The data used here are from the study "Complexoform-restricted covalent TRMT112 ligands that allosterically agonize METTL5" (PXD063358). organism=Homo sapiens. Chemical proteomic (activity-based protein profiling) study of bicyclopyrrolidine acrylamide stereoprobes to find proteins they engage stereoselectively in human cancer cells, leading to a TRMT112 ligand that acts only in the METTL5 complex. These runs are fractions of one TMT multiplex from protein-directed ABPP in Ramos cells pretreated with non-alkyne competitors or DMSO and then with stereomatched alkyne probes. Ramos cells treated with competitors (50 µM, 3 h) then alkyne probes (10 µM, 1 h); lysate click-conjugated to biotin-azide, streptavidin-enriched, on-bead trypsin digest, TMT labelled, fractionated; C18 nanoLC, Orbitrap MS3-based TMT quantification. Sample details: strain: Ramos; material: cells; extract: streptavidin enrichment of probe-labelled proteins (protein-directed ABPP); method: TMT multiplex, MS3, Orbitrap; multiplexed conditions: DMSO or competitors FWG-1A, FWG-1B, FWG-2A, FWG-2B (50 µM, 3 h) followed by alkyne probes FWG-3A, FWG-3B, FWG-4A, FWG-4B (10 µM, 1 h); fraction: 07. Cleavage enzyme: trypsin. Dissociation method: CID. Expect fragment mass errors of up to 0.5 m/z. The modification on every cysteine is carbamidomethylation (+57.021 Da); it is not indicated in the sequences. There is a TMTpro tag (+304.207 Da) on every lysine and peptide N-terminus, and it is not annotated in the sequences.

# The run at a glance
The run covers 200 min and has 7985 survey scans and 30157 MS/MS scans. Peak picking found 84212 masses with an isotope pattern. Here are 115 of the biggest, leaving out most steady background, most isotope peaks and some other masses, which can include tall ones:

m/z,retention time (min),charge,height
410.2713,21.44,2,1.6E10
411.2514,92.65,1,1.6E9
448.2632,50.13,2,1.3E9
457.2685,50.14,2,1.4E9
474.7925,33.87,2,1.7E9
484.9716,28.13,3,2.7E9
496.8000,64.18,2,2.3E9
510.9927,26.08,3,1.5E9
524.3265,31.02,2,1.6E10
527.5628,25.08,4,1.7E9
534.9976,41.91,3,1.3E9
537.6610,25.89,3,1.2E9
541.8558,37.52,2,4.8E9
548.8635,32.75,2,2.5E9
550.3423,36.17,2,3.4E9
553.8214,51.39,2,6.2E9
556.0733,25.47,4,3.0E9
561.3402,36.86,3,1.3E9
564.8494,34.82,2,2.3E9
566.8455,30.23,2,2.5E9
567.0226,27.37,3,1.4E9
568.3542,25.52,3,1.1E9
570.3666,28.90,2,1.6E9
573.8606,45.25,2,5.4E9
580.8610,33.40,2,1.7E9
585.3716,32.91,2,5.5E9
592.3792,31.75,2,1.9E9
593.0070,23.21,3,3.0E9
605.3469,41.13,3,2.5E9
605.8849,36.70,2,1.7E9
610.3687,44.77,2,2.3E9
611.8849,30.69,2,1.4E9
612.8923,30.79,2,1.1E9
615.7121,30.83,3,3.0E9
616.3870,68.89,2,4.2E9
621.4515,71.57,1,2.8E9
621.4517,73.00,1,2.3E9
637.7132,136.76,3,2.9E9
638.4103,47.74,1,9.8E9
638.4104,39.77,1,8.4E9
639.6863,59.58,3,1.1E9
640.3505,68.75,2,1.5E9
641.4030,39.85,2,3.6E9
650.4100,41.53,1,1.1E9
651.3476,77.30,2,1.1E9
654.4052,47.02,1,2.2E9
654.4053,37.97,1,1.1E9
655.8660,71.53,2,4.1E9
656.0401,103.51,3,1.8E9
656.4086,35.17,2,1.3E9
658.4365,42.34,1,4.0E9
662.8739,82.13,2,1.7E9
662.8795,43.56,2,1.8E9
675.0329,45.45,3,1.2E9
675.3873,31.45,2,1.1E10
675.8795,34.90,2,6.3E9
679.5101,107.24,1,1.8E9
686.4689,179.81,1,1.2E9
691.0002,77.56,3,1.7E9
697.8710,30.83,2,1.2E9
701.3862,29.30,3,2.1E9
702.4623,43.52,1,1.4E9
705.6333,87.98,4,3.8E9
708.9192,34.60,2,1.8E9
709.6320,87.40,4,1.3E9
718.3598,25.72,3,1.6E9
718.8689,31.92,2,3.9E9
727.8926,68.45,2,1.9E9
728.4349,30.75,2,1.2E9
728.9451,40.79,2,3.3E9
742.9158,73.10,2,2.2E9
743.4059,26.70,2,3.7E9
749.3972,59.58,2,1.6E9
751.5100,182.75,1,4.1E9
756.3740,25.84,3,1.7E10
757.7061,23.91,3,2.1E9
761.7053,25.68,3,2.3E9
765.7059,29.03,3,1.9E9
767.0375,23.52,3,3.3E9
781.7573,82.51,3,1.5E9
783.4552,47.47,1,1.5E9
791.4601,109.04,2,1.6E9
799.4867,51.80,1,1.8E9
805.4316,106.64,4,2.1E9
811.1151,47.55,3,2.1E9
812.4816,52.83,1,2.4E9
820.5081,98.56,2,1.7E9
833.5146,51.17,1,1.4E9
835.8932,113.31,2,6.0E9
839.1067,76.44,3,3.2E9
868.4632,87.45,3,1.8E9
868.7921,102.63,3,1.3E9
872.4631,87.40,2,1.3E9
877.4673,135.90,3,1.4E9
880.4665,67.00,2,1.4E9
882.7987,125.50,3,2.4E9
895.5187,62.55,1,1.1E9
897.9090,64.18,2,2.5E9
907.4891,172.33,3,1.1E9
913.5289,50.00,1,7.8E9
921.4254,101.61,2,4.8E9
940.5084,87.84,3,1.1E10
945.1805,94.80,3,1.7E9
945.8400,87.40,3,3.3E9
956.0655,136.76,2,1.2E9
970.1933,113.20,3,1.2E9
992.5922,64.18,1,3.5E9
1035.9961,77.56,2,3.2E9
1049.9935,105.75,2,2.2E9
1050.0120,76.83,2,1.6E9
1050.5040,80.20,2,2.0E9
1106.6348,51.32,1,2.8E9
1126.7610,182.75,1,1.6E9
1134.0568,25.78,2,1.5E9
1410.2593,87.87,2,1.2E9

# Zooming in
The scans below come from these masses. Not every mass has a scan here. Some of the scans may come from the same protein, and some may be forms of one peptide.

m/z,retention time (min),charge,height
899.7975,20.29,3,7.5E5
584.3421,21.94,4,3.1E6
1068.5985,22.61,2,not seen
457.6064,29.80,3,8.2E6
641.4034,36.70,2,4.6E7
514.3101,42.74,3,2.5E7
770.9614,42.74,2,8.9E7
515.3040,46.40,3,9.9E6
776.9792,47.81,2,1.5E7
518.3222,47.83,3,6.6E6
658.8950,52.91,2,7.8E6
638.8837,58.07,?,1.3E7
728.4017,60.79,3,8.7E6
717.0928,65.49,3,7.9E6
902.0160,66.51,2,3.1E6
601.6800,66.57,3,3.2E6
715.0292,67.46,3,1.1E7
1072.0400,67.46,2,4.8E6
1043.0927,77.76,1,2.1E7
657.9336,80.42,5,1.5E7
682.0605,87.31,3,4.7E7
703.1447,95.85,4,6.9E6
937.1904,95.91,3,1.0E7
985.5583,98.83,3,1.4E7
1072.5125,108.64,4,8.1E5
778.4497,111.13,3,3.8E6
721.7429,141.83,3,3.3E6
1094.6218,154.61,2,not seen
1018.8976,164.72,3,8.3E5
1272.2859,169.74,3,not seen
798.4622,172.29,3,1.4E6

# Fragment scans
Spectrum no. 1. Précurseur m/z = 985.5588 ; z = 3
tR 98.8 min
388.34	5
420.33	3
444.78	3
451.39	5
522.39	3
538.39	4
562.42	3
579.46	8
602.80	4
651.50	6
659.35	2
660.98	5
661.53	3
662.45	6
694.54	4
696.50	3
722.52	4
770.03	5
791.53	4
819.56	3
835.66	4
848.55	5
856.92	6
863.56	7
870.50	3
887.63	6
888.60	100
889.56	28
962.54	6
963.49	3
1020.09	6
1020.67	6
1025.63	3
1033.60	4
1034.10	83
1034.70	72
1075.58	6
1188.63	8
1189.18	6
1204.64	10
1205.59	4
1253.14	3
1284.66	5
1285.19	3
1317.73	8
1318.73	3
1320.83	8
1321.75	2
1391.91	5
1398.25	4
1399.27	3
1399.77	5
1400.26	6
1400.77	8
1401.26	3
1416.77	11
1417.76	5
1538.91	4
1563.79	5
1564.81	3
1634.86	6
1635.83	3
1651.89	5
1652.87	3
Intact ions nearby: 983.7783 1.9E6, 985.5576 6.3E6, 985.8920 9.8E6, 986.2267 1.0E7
Explained peaks:
ion	m/z
b1	420.33
y5++	444.78
y1	451.39
y2-NH3	562.42
y2	579.46
y6++	660.98
b3	662.45
y3	694.54
y7++	696.50
y8++	770.03
y4	791.53
y9++	819.56
b5	848.55
y5-H2O	870.50
y5	888.60
y5 isotope	889.56
b6	962.54
b6 isotope	963.49
b13++	1034.10
b7	1075.58
b16++	1188.63
b8	1204.64
b8 isotope	1205.59
b9	1317.73
b9 isotope	1318.73
y6	1320.83
y6 isotope	1321.75
y7	1391.91
b10-NH3	1399.77
b10	1416.77
b10 isotope	1417.76
y8	1538.91
b11	1563.79
b11 isotope	1564.81
b12	1634.86
b12 isotope	1635.83
Assignment: DLEGENIEIVFAKPPDQK
Conf.: high, 99%
Protein: Heterogeneous nuclear ribonucleoprotein Q (SYNCRIP, O60506)

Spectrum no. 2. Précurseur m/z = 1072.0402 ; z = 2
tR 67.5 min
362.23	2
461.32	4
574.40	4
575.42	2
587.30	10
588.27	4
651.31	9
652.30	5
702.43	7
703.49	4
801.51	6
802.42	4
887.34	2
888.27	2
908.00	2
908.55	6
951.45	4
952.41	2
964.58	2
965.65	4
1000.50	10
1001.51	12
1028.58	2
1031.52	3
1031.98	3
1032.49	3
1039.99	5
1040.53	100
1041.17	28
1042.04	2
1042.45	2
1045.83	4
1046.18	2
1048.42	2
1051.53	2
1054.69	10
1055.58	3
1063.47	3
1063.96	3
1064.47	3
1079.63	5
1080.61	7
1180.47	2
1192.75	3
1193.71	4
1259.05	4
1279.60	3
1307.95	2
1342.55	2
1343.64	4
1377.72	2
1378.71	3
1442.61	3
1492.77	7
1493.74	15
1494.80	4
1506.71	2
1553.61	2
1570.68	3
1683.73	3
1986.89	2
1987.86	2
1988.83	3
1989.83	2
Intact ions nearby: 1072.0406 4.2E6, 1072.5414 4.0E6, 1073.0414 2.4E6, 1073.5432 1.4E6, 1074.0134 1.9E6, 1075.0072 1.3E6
Explained peaks:
ion	m/z
b1	362.23
b2	461.32
b3	574.40
b3 isotope	575.42
y6	651.31
y6 isotope	652.30
b4	702.43
b5	801.51
y9	951.45
y9 isotope	952.41
b6	964.58
a7	1051.53
b7	1079.63
b8	1192.75
y12	1342.55
b10	1377.72
b11	1492.77
Assignment: GVIQVYDLGQDGQGM[+15.9949]SR
Conf.: fairly high, 90%
Protein: Nuclear pore complex protein Nup155 (NUP155, O75694)

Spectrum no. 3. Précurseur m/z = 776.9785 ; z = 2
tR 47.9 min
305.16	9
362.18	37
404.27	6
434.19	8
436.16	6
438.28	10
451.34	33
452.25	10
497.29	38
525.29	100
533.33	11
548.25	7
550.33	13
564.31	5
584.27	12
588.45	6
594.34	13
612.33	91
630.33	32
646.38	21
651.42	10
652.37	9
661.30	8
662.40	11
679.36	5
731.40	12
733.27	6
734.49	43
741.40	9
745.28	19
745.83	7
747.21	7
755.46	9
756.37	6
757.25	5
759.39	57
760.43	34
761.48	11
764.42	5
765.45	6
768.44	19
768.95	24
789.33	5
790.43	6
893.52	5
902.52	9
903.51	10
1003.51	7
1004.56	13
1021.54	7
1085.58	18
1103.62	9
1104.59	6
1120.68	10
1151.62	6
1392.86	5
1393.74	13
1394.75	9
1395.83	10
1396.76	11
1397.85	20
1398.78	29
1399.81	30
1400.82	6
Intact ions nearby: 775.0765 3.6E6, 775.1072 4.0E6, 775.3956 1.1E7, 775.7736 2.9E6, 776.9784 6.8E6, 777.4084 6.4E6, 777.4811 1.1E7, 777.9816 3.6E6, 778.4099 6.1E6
Explained peaks:
ion	m/z
b1	434.19
y1	451.34
y1 isotope	452.25
b2	533.33
y2	550.33
y3	651.42
b3	661.30
y4	764.42
b4	789.33
b5	902.52
b7-NH3	1085.58
Assignment: EVQQLTVK
Conf.: fairly high, 90%
Protein: DNA topoisomerase 2-binding protein 1 (TOPBP1, Q92547)

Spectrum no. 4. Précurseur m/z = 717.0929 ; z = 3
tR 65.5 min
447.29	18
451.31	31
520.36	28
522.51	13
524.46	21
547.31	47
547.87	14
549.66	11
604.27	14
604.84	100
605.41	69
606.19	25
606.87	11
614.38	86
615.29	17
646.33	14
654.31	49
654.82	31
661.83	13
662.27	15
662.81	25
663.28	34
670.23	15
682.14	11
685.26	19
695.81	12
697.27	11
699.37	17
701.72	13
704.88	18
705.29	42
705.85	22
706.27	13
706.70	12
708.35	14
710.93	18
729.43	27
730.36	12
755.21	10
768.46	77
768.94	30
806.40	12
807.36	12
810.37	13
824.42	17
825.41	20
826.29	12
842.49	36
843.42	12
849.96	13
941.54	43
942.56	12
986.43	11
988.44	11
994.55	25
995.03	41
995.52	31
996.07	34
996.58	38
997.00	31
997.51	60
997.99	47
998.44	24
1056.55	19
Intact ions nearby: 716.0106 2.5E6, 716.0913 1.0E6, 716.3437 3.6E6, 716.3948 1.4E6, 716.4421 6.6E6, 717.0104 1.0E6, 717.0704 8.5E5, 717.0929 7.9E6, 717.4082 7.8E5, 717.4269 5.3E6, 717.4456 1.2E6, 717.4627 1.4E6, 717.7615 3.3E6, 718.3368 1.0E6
Explained peaks:
ion	m/z
y1	451.31
b5++	547.31
b6++	604.84
y2	614.38
y2 isotope	615.29
b7++	654.31
b8++	710.93
y3	729.43
y3 isotope	730.36
b9++	768.46
y4	842.49
y4 isotope	843.42
b10++	849.96
y5	941.54
y5 isotope	942.56
y6	1056.55
Assignment: KLGADDVIDYK
Conf.: high, 99%
Protein: NAD(P)H oxidoreductase RTN4IP1, mitochondrial (RTN4IP1, Q8WWV3)

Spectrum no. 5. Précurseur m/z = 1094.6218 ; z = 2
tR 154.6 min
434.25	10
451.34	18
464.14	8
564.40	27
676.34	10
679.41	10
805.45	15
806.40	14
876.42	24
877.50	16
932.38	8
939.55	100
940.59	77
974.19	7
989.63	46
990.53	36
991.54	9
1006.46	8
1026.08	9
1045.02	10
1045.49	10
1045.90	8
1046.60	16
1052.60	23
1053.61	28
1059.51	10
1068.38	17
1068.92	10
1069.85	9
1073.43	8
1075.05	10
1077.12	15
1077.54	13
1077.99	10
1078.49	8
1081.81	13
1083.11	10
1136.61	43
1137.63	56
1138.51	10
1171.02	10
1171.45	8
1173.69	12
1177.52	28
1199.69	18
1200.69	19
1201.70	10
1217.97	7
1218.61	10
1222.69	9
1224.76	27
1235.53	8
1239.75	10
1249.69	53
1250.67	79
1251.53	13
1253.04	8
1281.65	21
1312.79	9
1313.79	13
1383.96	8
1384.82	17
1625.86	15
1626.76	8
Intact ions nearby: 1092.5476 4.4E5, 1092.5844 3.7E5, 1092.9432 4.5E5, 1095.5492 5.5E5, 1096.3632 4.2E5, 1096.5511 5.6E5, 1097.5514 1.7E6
Explained peaks:
ion	m/z
b1	434.25
y1	451.34
y2	564.40
b3	676.34
y3	679.41
b4	805.45
b5	876.42
b5 isotope	877.50
y5	939.55
b6	989.63
b6 isotope	990.53
y6	1052.60
b7	1136.61
y7	1199.69
b8	1249.69
y8	1312.79
y9	1383.96
y11	1625.86
y11 isotope	1626.76
Assignment: EELEALFLPYDLK
Conf.: high, 99%
Protein: RNA cytidine acetyltransferase (NAT10, Q9H0A0)

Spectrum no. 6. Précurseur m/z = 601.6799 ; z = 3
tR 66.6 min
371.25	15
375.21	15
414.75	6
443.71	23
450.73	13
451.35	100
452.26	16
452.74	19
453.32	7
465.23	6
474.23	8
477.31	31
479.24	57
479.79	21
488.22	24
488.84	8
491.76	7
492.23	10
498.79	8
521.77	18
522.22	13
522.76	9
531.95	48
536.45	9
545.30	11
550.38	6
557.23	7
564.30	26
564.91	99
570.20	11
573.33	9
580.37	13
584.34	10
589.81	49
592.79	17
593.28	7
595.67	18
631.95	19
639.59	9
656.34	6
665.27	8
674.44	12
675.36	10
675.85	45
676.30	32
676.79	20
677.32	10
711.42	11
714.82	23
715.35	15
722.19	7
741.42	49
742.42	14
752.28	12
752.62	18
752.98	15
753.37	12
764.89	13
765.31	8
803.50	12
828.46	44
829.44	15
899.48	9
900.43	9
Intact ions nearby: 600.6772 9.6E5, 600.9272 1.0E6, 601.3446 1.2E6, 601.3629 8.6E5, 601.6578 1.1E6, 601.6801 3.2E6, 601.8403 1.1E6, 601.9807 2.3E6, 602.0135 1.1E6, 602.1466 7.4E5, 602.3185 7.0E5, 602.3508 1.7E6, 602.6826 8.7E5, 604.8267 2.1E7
Explained peaks:
ion	m/z
y7++	371.25
y3	375.21
y8++	414.75
y4	474.23
b7-H2O++	479.24
b7++	488.22
y10-H2O++	491.76
b8++	531.95
y5	545.30
b9++	580.37
b11++	665.27
b4	674.44
b12++	714.82
y7	741.42
y7 isotope	742.42
b5	803.50
y8	828.46
y8 isotope	829.44
y9	899.48
Assignment: QGLAETASPVAVSLR
Conf.: high, 99%
Protein: Pericentriolar material 1 protein (PCM1, Q15154)

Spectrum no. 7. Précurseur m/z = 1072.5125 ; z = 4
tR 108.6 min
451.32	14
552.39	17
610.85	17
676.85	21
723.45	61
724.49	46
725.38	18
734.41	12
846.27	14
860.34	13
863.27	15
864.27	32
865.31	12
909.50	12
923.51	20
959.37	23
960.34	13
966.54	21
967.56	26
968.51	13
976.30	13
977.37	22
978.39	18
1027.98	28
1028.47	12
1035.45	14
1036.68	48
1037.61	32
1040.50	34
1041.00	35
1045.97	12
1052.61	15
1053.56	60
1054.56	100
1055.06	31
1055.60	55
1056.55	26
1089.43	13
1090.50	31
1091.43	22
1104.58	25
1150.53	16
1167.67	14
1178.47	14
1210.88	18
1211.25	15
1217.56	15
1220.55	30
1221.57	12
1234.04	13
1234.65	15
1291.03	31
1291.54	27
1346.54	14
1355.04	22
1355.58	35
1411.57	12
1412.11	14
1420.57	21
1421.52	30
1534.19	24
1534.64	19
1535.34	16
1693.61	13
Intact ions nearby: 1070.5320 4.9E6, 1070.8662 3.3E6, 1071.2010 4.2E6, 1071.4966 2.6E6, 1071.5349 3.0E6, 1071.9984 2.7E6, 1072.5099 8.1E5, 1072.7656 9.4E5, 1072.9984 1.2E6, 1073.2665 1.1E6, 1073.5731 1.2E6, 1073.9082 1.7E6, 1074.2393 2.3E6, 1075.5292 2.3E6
Explained peaks:
ion	m/z
y11++	610.85
b6	923.51
y9-NH3	1035.45
b7	1036.68
b7 isotope	1037.61
y19++	1040.50
y9	1052.61
b16++	1055.06
y20++	1090.50
y11	1220.55
y11 isotope	1221.57
y22++	1234.04
y23++	1291.03
y24++	1355.58
y25++	1412.11
b25++	1534.19
Assignment: ELFASALSNDLLQNCQVSEEDGRGEPAM[+15.9949]ESSQIVSR
Conf.: fairly high, 90%
Protein: Pericentriolar material 1 protein (PCM1, Q15154)

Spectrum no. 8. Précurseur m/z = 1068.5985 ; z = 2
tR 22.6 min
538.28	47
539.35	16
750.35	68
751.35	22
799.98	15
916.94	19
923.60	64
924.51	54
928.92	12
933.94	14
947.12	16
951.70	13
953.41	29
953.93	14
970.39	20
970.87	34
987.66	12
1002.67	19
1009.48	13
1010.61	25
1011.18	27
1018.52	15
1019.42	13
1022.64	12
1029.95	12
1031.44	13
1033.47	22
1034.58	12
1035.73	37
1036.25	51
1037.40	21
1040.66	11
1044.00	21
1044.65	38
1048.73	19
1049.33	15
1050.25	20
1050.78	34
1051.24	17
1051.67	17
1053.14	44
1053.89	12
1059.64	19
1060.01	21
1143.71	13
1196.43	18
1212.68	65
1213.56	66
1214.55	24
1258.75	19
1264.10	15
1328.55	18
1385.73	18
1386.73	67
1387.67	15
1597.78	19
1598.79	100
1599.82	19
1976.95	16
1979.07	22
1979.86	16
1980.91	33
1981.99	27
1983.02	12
Explained peaks:
ion	m/z
y2	538.28
y2 isotope	539.35
y4	750.35
y4 isotope	751.35
b3	923.60
b5	1143.71
y8	1212.68
b7	1385.73
b9	1597.78
Assignment: KADGYNQPDSK picked at isotope +1
Conf.: very low, 30%
Competing matches: KADGYN[+0.9840]QPDSK (very low, 5%)
Deamidation and a 13C precursor both add about 1 Da.
Protein: Heterogeneous nuclear ribonucleoprotein Q (SYNCRIP, O60506) (or a close relative), if the peptide is right

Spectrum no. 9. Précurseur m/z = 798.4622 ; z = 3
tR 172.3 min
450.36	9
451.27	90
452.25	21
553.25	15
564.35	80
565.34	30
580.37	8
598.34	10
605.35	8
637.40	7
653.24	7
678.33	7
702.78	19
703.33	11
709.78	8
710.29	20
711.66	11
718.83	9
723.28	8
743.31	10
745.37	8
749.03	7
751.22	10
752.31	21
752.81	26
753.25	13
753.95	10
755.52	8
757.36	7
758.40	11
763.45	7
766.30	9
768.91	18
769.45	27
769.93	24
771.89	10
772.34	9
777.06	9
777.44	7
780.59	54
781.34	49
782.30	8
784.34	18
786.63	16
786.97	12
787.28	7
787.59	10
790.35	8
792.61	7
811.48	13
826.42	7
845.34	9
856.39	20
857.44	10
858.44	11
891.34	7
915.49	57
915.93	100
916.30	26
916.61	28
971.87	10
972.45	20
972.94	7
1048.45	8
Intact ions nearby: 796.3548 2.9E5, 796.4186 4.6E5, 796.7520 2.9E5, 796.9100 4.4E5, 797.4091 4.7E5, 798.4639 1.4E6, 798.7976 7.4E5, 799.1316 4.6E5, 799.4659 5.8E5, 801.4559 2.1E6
Explained peaks:
ion	m/z
y1	451.27
y1 isotope	452.25
b8++	553.25
y2	564.35
y2 isotope	565.34
b10-H2O++	637.40
b11++	702.78
y11++	751.22
b12++	752.31
parent-H2O+++	792.61
b15++	915.93
Assignment: TAADDDLVADLVVNILK
Conf.: low, 55%
Protein: Nucleolar pre-ribosomal-associated protein 1 (URB1, O60287), if the peptide is right

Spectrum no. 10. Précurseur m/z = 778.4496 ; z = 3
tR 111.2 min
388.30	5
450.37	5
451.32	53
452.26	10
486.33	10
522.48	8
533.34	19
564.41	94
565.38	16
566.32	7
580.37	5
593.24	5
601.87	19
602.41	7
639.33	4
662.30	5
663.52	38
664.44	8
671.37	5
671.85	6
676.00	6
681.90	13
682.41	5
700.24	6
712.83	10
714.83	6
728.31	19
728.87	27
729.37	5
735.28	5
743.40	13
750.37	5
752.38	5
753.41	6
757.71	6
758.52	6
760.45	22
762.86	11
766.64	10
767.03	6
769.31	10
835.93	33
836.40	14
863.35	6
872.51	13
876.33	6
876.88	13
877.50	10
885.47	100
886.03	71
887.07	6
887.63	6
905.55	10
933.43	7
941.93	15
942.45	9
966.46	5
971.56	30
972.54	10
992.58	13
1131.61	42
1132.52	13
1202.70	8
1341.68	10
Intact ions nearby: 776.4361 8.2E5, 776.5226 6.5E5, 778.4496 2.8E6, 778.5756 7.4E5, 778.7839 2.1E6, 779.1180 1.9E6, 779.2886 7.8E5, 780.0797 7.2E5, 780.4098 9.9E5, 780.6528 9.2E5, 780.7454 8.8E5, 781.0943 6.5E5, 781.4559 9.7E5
Explained peaks:
ion	m/z
y1	451.32
y1 isotope	452.26
b6++	486.33
b2	533.34
y2	564.41
y2 isotope	565.38
y8++	601.87
y3	663.52
y3 isotope	664.44
b9++	671.37
y9++	681.90
b10++	714.83
b4	743.40
b11-H2O++	762.86
b12++	835.93
b5	872.51
b13++	885.47
y5-H2O	887.63
y5	905.55
b14++	941.93
b6	971.56
b6 isotope	972.54
y6	992.58
b7	1131.61
b7 isotope	1132.52
y8	1202.70
b9	1341.68
Assignment: DIPIEVCPISNQVLK
Conf.: high, 99%
Protein: Adenosine deaminase 2 (ADA2, Q9NZK5)

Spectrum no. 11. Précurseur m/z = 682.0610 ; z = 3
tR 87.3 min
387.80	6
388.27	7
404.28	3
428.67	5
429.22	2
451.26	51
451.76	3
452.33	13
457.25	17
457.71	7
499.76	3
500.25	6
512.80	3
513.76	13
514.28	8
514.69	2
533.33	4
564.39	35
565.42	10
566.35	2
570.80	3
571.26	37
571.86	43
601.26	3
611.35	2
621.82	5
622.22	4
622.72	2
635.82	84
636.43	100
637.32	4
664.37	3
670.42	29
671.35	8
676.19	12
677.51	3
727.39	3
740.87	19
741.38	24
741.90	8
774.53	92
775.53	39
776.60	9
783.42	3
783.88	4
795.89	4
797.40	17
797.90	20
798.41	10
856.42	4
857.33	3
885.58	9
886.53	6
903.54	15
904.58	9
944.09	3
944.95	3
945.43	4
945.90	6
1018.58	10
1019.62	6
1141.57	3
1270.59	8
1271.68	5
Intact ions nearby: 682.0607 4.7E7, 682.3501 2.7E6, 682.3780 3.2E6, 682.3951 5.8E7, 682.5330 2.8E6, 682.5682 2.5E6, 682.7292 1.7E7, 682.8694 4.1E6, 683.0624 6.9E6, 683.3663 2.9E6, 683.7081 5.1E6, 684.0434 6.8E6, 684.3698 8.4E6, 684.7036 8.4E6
Explained peaks:
ion	m/z
y4++	387.80
b1	404.28
b4++	428.67
y1	451.26
b5++	457.25
b6++	513.76
b2	533.33
y2	564.39
y2 isotope	565.42
b7++	571.26
b8++	635.82
b3	670.42
b3 isotope	671.35
parent-H2O+++	676.19
y3	677.51
b10++	741.38
y4	774.53
y4 isotope	775.53
b11++	797.90
b4	856.42
y5-H2O	885.58
y5	903.54
y5 isotope	904.58
y6	1018.58
y6 isotope	1019.62
b7	1141.57
b8	1270.59
b8 isotope	1271.68
Assignment: VEHWGLDEPLLK
Conf.: high, 99%
Protein: HLA class II histocompatibility antigen, DR alpha chain (HLA-DRA, P01903) (or a close relative)

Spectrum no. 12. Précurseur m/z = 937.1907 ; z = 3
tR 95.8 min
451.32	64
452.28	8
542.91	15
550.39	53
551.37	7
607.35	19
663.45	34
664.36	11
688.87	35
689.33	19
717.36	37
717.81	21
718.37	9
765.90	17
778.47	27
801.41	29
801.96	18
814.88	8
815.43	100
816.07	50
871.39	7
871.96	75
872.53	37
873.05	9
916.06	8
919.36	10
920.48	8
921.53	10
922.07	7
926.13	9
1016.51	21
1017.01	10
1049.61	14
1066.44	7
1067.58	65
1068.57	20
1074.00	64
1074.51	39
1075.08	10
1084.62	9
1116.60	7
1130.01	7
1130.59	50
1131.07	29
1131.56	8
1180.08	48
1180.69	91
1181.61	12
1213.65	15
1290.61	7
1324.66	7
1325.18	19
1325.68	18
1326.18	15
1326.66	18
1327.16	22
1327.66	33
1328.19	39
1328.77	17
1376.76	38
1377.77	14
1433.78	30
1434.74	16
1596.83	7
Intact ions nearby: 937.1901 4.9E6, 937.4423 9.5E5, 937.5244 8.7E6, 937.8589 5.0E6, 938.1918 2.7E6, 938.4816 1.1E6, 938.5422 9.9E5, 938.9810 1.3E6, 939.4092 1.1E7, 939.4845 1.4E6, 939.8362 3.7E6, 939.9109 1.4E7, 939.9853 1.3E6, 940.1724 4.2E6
Explained peaks:
ion	m/z
y1	451.32
y1 isotope	452.28
b4++	542.91
y2	550.39
y2 isotope	551.37
b5++	607.35
y3	663.45
y3 isotope	664.36
y9++ or b6++	688.87
y10++ or b7++	717.36
b8++	765.90
y4	778.47
b9++	815.43
b10++	871.96
y5-NH3	921.53
b12++	1016.51
y6-H2O	1049.61
y6	1067.58
y6 isotope	1068.57
b13++	1074.00
b4	1084.62
b14++	1130.59
b15++	1180.08
y7	1180.69
y7 isotope	1181.61
b5	1213.65
y9 or b6	1376.76
y10 or b7	1433.78
y11	1596.83
Assignment: AKFEEYGPVIECDIVK
Conf.: high, 99%
Protein: RNA-binding protein 4 (RBM4, Q9BWF3) (or a close relative)

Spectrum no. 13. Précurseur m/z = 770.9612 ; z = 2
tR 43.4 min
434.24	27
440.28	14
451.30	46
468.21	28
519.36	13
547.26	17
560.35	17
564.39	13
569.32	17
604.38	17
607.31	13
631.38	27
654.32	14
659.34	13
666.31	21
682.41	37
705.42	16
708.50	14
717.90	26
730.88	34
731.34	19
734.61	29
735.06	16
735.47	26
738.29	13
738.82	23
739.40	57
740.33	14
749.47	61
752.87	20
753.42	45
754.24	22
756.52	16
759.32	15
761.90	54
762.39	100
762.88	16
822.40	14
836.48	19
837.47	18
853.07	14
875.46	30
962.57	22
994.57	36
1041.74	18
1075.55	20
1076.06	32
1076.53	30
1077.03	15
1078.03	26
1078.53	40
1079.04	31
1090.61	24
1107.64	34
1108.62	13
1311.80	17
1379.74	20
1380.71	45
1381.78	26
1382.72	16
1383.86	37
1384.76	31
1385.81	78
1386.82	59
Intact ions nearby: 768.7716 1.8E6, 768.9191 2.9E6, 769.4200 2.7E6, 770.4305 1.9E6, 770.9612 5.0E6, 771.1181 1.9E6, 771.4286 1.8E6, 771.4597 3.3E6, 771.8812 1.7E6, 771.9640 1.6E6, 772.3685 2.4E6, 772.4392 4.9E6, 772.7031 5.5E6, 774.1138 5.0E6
Explained peaks:
ion	m/z
b1	434.24
y1	451.30
a2	519.36
b2	547.26
b3	604.38
y3	666.31
b4	705.42
parent-H2O++	761.90
y5	836.48
b6	875.46
b7	962.57
y7	994.57
b8	1090.61
y8	1107.64
y8 isotope	1108.62
Assignment: ELGTGLSQK
Conf.: high, 99%
Protein: DNA topoisomerase 2-binding protein 1 (TOPBP1, Q92547)

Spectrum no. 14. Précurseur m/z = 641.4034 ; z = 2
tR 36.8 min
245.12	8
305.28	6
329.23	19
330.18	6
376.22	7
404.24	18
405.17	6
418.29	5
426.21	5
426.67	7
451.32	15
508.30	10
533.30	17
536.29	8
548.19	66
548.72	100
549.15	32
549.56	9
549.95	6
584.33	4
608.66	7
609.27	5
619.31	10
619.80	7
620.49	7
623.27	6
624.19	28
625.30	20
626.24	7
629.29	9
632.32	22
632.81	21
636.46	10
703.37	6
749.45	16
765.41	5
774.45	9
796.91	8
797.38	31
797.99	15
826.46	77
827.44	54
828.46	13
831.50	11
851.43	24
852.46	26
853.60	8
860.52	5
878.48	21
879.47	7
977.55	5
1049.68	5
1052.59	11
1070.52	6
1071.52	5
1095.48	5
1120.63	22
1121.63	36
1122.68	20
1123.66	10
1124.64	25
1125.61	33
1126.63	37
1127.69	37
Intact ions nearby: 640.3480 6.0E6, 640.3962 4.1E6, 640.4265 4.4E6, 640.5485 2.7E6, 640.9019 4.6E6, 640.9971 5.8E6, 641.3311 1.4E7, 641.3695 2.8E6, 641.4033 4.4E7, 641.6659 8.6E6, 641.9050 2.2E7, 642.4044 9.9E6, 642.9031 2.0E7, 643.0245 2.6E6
Explained peaks:
ion	m/z
a1	376.22
b1	404.24
b1 isotope	405.17
y1	451.32
y2	508.30
b4	703.37
y5	765.41
b5	774.45
b6	831.50
y6-H2O	860.52
y6	878.48
y6 isotope	879.47
Assignment: VLDAAGK
Conf.: medium, 75%
Competing matches: VLEAGGK (very low, 15%)
Different peptides fit this precursor.
Protein: Dihydropyrimidinase (DPYS, Q14117), if the peptide is right

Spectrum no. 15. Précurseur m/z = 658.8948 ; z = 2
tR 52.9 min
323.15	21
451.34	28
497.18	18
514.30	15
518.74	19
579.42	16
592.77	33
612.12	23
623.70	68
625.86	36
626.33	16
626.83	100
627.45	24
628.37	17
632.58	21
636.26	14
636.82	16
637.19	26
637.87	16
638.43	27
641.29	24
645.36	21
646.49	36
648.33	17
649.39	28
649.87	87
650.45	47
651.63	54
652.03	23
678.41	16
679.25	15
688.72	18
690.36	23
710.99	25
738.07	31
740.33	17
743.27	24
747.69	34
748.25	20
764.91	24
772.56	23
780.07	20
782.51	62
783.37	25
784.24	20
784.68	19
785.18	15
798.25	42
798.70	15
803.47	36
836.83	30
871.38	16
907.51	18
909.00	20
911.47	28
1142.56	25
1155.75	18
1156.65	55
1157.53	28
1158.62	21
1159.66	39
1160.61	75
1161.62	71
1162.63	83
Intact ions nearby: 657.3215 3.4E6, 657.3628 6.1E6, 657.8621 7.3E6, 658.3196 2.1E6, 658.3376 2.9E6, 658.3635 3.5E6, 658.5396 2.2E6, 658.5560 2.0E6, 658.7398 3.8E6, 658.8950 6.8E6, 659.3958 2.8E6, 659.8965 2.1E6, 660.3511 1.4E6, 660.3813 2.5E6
Explained peaks:
ion	m/z
y4	514.30
y5	627.45
parent-H2O++	649.87
b4	690.36
b5	803.47
y8	911.47
b8	1142.56
Assignment: TAVNLPLER
Conf.: fairly high, 90%
Protein: M-phase inducer phosphatase 2 (CDC25B, P30305)

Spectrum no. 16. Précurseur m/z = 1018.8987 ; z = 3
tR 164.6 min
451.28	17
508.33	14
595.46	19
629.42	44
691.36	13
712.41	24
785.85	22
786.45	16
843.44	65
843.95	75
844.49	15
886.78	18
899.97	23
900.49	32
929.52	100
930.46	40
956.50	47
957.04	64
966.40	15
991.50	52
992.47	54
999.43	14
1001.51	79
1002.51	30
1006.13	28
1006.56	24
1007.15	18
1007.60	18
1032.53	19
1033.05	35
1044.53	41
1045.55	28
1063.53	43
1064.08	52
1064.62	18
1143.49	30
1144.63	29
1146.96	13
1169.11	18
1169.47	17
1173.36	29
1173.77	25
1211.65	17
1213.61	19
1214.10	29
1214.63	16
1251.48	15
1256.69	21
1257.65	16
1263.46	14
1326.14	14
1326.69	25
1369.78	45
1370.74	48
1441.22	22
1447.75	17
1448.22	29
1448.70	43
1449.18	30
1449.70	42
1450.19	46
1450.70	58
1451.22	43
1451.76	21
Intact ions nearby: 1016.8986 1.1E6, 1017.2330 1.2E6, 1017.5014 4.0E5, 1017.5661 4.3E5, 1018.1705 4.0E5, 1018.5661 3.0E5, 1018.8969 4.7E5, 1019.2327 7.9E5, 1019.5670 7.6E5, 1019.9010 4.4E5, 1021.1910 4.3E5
Explained peaks:
ion	m/z
y5	629.42
b7++	712.41
b9++	843.95
b10++	900.49
y8	929.52
y8 isotope	930.46
b11++	957.04
b6	991.50
b12++	1006.13
y15++	1033.05
y9	1044.53
y9 isotope	1045.55
b13++	1064.08
y10	1143.49
y18++	1211.65
b16++	1213.61
y11	1256.69
y11 isotope	1257.65
b17++	1263.46
y20++	1326.69
y12	1369.78
y12 isotope	1370.74
Assignment: VTELEDKFDLLVDANDVILER
Conf.: high, 99%
Protein: Exosome complex component 10 (EXOSC10, Q01780)

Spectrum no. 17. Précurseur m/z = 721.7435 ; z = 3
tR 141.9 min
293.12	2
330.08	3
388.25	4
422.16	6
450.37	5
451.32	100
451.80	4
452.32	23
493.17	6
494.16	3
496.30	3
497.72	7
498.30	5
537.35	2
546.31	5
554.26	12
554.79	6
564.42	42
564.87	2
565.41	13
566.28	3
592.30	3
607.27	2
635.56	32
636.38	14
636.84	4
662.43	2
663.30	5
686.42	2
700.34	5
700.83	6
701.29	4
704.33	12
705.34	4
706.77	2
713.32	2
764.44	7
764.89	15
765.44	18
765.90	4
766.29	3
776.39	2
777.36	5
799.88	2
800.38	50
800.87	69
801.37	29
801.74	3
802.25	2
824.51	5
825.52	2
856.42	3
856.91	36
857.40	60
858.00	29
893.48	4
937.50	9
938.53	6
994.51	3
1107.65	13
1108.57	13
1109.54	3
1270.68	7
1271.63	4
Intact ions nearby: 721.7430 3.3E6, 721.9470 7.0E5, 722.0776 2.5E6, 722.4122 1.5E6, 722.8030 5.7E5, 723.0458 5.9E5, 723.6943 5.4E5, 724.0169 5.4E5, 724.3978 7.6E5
Explained peaks:
ion	m/z
y1	451.32
b8++	554.26
y2	564.42
b3-H2O	592.30
y3	635.56
y3 isotope	636.38
b10++	700.34
y4	764.44
b11++	764.89
y11++	777.36
b12++	800.87
b5	824.51
b5 isotope	825.52
b13++	857.40
y5	893.48
b6	937.50
b6 isotope	938.53
b7	994.51
b8	1107.65
b9	1270.68
b9 isotope	1271.63
Assignment: GTFDVIGLYEEAIK
Conf.: high, 99%
Protein: Cytoskeleton-associated protein 2-like (CKAP2L, Q8IYA6)

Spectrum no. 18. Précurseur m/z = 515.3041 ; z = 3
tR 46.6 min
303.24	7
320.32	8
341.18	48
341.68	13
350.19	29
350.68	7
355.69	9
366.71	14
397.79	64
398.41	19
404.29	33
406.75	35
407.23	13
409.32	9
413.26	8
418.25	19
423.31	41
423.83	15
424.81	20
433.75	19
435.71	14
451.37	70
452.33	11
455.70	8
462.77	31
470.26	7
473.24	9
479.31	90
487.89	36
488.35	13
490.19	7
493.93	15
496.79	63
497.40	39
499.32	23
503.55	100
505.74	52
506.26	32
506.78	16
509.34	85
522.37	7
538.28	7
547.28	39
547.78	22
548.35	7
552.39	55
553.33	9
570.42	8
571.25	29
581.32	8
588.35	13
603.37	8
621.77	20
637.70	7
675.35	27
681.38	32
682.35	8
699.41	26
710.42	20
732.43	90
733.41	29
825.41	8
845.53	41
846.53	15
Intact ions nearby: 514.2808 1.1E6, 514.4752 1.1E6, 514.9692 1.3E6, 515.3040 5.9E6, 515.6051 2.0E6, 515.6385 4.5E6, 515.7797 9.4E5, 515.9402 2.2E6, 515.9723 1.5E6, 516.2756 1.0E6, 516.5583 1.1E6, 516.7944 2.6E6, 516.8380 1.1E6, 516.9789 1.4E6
Explained peaks:
ion	m/z
y3++	350.19
b4++	366.71
y4++	406.75
b5++	423.31
y1	451.37
y1 isotope	452.33
b2-NH3	473.24
b6-H2O++	487.89
b2	490.19
b6++	496.79
parent-H2O+++	509.34
b7-H2O++	538.28
b7++	547.28
y2	552.39
y2 isotope	553.33
b3	603.37
y3	699.41
b4	732.43
b4 isotope	733.41
b5	845.53
b5 isotope	846.53
Assignment: ANLEIM[+15.9949]TK
Conf.: high, 99%
Protein: HLA class II histocompatibility antigen, DR alpha chain (HLA-DRA, P01903)

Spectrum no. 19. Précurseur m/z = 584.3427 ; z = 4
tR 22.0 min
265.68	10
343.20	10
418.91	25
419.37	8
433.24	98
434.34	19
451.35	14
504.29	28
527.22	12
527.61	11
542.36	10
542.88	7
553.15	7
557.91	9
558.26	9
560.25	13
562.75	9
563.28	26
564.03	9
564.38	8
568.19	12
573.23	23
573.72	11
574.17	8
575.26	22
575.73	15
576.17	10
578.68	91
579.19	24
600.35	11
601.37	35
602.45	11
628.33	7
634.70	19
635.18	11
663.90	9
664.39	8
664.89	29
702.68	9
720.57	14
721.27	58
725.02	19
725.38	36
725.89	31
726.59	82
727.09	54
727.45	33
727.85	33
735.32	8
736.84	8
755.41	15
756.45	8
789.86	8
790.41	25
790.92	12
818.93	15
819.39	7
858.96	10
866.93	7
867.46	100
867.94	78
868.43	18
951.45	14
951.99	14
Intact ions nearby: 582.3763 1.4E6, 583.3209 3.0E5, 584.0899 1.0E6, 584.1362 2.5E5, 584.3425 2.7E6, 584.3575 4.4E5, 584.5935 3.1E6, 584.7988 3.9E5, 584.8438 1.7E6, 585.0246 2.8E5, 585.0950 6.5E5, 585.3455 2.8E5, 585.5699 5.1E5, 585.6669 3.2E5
Explained peaks:
ion	m/z
y3	343.20
b1	433.24
b1 isotope	434.34
y13+++	578.68
b3	601.37
b3 isotope	602.45
y5	628.33
y6	725.38
b5	755.41
b5 isotope	756.45
y11++	790.41
y12++	818.93
y13++	867.46
y15++	951.99
Assignment: QPAPGPVEKPPREPAR
Conf.: high, 99%
Protein: Telomeric repeat-binding factor 2 (TERF2, Q15554)

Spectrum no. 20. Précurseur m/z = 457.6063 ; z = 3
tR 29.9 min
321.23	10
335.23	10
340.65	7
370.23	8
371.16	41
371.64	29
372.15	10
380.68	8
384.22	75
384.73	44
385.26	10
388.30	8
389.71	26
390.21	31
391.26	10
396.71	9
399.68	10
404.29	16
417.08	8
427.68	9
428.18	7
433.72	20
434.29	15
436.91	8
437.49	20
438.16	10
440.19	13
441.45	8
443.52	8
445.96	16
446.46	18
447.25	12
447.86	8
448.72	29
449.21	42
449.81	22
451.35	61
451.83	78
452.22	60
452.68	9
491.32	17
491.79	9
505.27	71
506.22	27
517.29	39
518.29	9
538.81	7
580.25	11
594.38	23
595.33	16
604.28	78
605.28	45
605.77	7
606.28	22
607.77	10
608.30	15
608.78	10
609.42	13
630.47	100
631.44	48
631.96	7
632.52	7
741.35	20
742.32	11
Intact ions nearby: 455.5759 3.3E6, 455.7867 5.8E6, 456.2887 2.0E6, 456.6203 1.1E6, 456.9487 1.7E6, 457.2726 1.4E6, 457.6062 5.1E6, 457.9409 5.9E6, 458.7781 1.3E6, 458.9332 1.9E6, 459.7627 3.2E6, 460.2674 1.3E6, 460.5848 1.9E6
Explained peaks:
ion	m/z
y6++	371.16
b4++	384.22
y3	390.21
y3 isotope	391.26
b1	404.29
y7++	427.68
parent-H2O+++	451.83
b6++	491.32
y4	505.27
y4 isotope	506.22
b2	517.29
b2 isotope	518.29
y5	604.28
b3	630.47
b3 isotope	631.44
y6	741.35
y6 isotope	742.32
Assignment: VILHVDQSR
Conf.: high, 99%
Protein: DNA topoisomerase 2-binding protein 1 (TOPBP1, Q92547)

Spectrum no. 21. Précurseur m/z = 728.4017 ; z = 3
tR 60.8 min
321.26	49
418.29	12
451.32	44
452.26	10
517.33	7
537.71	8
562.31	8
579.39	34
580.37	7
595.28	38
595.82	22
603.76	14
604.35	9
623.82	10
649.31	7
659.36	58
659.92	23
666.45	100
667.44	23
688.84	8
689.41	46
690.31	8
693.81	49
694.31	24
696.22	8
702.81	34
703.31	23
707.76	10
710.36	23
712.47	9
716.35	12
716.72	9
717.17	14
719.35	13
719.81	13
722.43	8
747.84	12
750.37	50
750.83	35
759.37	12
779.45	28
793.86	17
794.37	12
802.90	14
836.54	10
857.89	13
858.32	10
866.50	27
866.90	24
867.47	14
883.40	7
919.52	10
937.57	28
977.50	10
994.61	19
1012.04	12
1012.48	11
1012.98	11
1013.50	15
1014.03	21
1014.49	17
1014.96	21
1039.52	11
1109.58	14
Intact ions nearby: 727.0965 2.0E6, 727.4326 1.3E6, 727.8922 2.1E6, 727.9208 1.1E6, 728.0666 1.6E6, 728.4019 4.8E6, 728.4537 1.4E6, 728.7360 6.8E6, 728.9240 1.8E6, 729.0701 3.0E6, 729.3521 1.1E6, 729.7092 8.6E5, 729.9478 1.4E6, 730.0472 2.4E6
Explained peaks:
ion	m/z
b1	418.29
y1	451.32
y1 isotope	452.26
b2	517.33
y2	579.39
y2 isotope	580.37
b8++	595.28
y8++	623.82
y3-NH3	649.31
b9++	659.36
y3	666.45
y3 isotope	667.44
b4	689.41
b4 isotope	690.31
b10++	702.81
parent-H2O+++	722.43
y10++	747.84
b11-H2O++	750.37
b11++	759.37
y4	779.45
b12++	802.90
b5	836.54
y5	866.50
b13++	866.90
y13++	883.40
b6-H2O	919.52
b6	937.57
y6	994.61
y7	1109.58
Assignment: LVGDFTHDQSISQK
Conf.: high, 99%
Protein: Nuclear pore complex protein Nup205 (NUP205, Q92621)

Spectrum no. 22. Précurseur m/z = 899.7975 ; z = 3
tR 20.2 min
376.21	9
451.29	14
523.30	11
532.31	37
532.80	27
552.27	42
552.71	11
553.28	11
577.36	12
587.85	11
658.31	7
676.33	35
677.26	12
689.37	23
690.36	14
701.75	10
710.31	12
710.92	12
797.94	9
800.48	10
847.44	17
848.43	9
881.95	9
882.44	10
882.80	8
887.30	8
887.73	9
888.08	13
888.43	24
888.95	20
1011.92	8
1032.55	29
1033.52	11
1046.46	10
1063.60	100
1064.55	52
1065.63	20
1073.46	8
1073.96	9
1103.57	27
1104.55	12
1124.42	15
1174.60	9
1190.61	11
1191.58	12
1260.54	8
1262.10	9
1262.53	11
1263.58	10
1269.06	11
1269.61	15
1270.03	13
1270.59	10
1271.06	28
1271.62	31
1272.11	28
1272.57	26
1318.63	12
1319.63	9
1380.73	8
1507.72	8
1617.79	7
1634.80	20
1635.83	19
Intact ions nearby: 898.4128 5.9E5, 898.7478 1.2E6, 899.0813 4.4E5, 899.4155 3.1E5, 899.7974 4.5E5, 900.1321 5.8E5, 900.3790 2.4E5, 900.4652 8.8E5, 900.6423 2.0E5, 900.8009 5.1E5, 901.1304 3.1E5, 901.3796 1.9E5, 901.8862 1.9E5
Explained peaks:
ion	m/z
b1	376.21
y1	451.29
y11+++ or y6++	532.31
y2	552.27
b3	577.36
b4-H2O	658.31
b4	676.33
b4 isotope	677.26
y3	689.37
y3 isotope	690.36
b12++	710.31
y11++	797.94
b6	847.44
b6 isotope	848.43
b7-NH3	887.30
y13-H2O++	888.43
y16++	1011.92
b8	1032.55
b8 isotope	1033.52
y6	1063.60
y6 isotope	1064.55
b18++	1073.96
b9	1103.57
b19++	1124.42
y7-NH3	1174.60
b10	1190.61
y7	1191.58
y8-H2O	1260.54
b11	1318.63
b11 isotope	1319.63
y10	1507.72
b14-NH3	1617.79
b14	1634.80
b14 isotope	1635.83
Assignment: ANSVGNGQASQTSQPNYHTK
Conf.: high, 99%
Protein: Probable JmjC domain-containing histone demethylation protein 2C (JMJD1C, Q15652)

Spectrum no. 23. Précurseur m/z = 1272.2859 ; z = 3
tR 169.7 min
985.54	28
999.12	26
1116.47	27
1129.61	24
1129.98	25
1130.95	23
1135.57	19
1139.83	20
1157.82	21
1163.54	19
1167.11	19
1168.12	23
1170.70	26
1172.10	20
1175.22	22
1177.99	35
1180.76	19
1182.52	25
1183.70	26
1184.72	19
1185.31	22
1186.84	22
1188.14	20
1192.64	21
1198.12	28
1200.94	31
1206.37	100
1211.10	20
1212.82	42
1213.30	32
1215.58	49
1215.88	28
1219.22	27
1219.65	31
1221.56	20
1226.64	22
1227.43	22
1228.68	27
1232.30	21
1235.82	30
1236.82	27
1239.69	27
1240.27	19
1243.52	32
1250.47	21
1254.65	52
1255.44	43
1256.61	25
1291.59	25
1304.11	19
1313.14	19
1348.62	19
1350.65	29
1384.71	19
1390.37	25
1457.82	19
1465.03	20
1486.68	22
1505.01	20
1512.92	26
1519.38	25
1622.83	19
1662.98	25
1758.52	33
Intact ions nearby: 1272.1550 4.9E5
Explained peaks: -
Assignment: no confident match

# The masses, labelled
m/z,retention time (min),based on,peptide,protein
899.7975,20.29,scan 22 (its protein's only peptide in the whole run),ANSVGNGQASQTSQPNYHTK,JMJD1C (rests on one peptide)
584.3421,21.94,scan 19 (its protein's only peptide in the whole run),QPAPGPVEKPPREPAR,TERF2 (rests on one peptide)
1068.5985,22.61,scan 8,KADGYNQPDSK picked at isotope +1 (only a guess),"SYNCRIP (or a close relative), if the peptide is right"
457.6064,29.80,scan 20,VILHVDQSR,TOPBP1
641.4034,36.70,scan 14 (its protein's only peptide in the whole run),VLDAAGK (uncertain),"DPYS, if the peptide is right (rests on one peptide)"
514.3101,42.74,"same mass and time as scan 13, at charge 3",ELGTGLSQK,TOPBP1
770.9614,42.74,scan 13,ELGTGLSQK,TOPBP1
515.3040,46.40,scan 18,ANLEIM[+15.9949]TK,HLA-DRA
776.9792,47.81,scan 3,EVQQLTVK,TOPBP1
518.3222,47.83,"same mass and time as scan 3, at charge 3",EVQQLTVK,TOPBP1
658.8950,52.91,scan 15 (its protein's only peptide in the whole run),TAVNLPLER,CDC25B (rests on one peptide)
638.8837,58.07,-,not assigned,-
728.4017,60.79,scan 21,LVGDFTHDQSISQK,NUP205
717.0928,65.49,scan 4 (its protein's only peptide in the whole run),KLGADDVIDYK,RTN4IP1 (rests on one peptide)
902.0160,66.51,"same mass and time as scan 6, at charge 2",QGLAETASPVAVSLR,PCM1
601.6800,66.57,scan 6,QGLAETASPVAVSLR,PCM1
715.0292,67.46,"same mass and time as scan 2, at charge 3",GVIQVYDLGQDGQGM[+15.9949]SR,NUP155
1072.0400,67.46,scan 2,GVIQVYDLGQDGQGM[+15.9949]SR,NUP155
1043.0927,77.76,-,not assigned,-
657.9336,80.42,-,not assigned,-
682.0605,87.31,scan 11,VEHWGLDEPLLK,HLA-DRA (or a close relative)
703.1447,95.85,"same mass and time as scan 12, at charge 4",AKFEEYGPVIECDIVK,RBM4 (or a close relative)
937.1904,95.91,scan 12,AKFEEYGPVIECDIVK,RBM4 (or a close relative)
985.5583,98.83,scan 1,DLEGENIEIVFAKPPDQK,SYNCRIP
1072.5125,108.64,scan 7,ELFASALSNDLLQNCQVSEEDGRGEPAM[+15.9949]ESSQIVSR,PCM1
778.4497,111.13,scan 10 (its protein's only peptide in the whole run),DIPIEVCPISNQVLK,ADA2 (rests on one peptide)
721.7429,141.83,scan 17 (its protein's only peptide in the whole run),GTFDVIGLYEEAIK,CKAP2L (rests on one peptide)
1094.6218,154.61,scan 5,EELEALFLPYDLK,NAT10
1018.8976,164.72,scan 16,VTELEDKFDLLVDANDVILER,EXOSC10
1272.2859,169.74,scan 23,not assigned,-
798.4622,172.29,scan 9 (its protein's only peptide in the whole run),TAADDDLVADLVVNILK (uncertain),"URB1, if the peptide is right (rests on one peptide)"

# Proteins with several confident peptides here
- Scans 3, 13 and 20: 3 peptides of DNA topoisomerase 2-binding protein 1 (TOPBP1, Q92547). These scans cover residues 217-224, 1399-1407 and 1498-1506 of its 1522 residues.
- Scans 6 and 7: 2 peptides of Pericentriolar material 1 protein (PCM1, Q15154). These scans cover residues 173-208 and 854-868 of its 2024 residues.
- Scans 11 and 18: 2 peptides of HLA class II histocompatibility antigen, DR alpha chain (HLA-DRA, P01903). These scans cover residues 93-100 and 190-201 of its 254 residues. 1 of the peptides could also come from a close relative.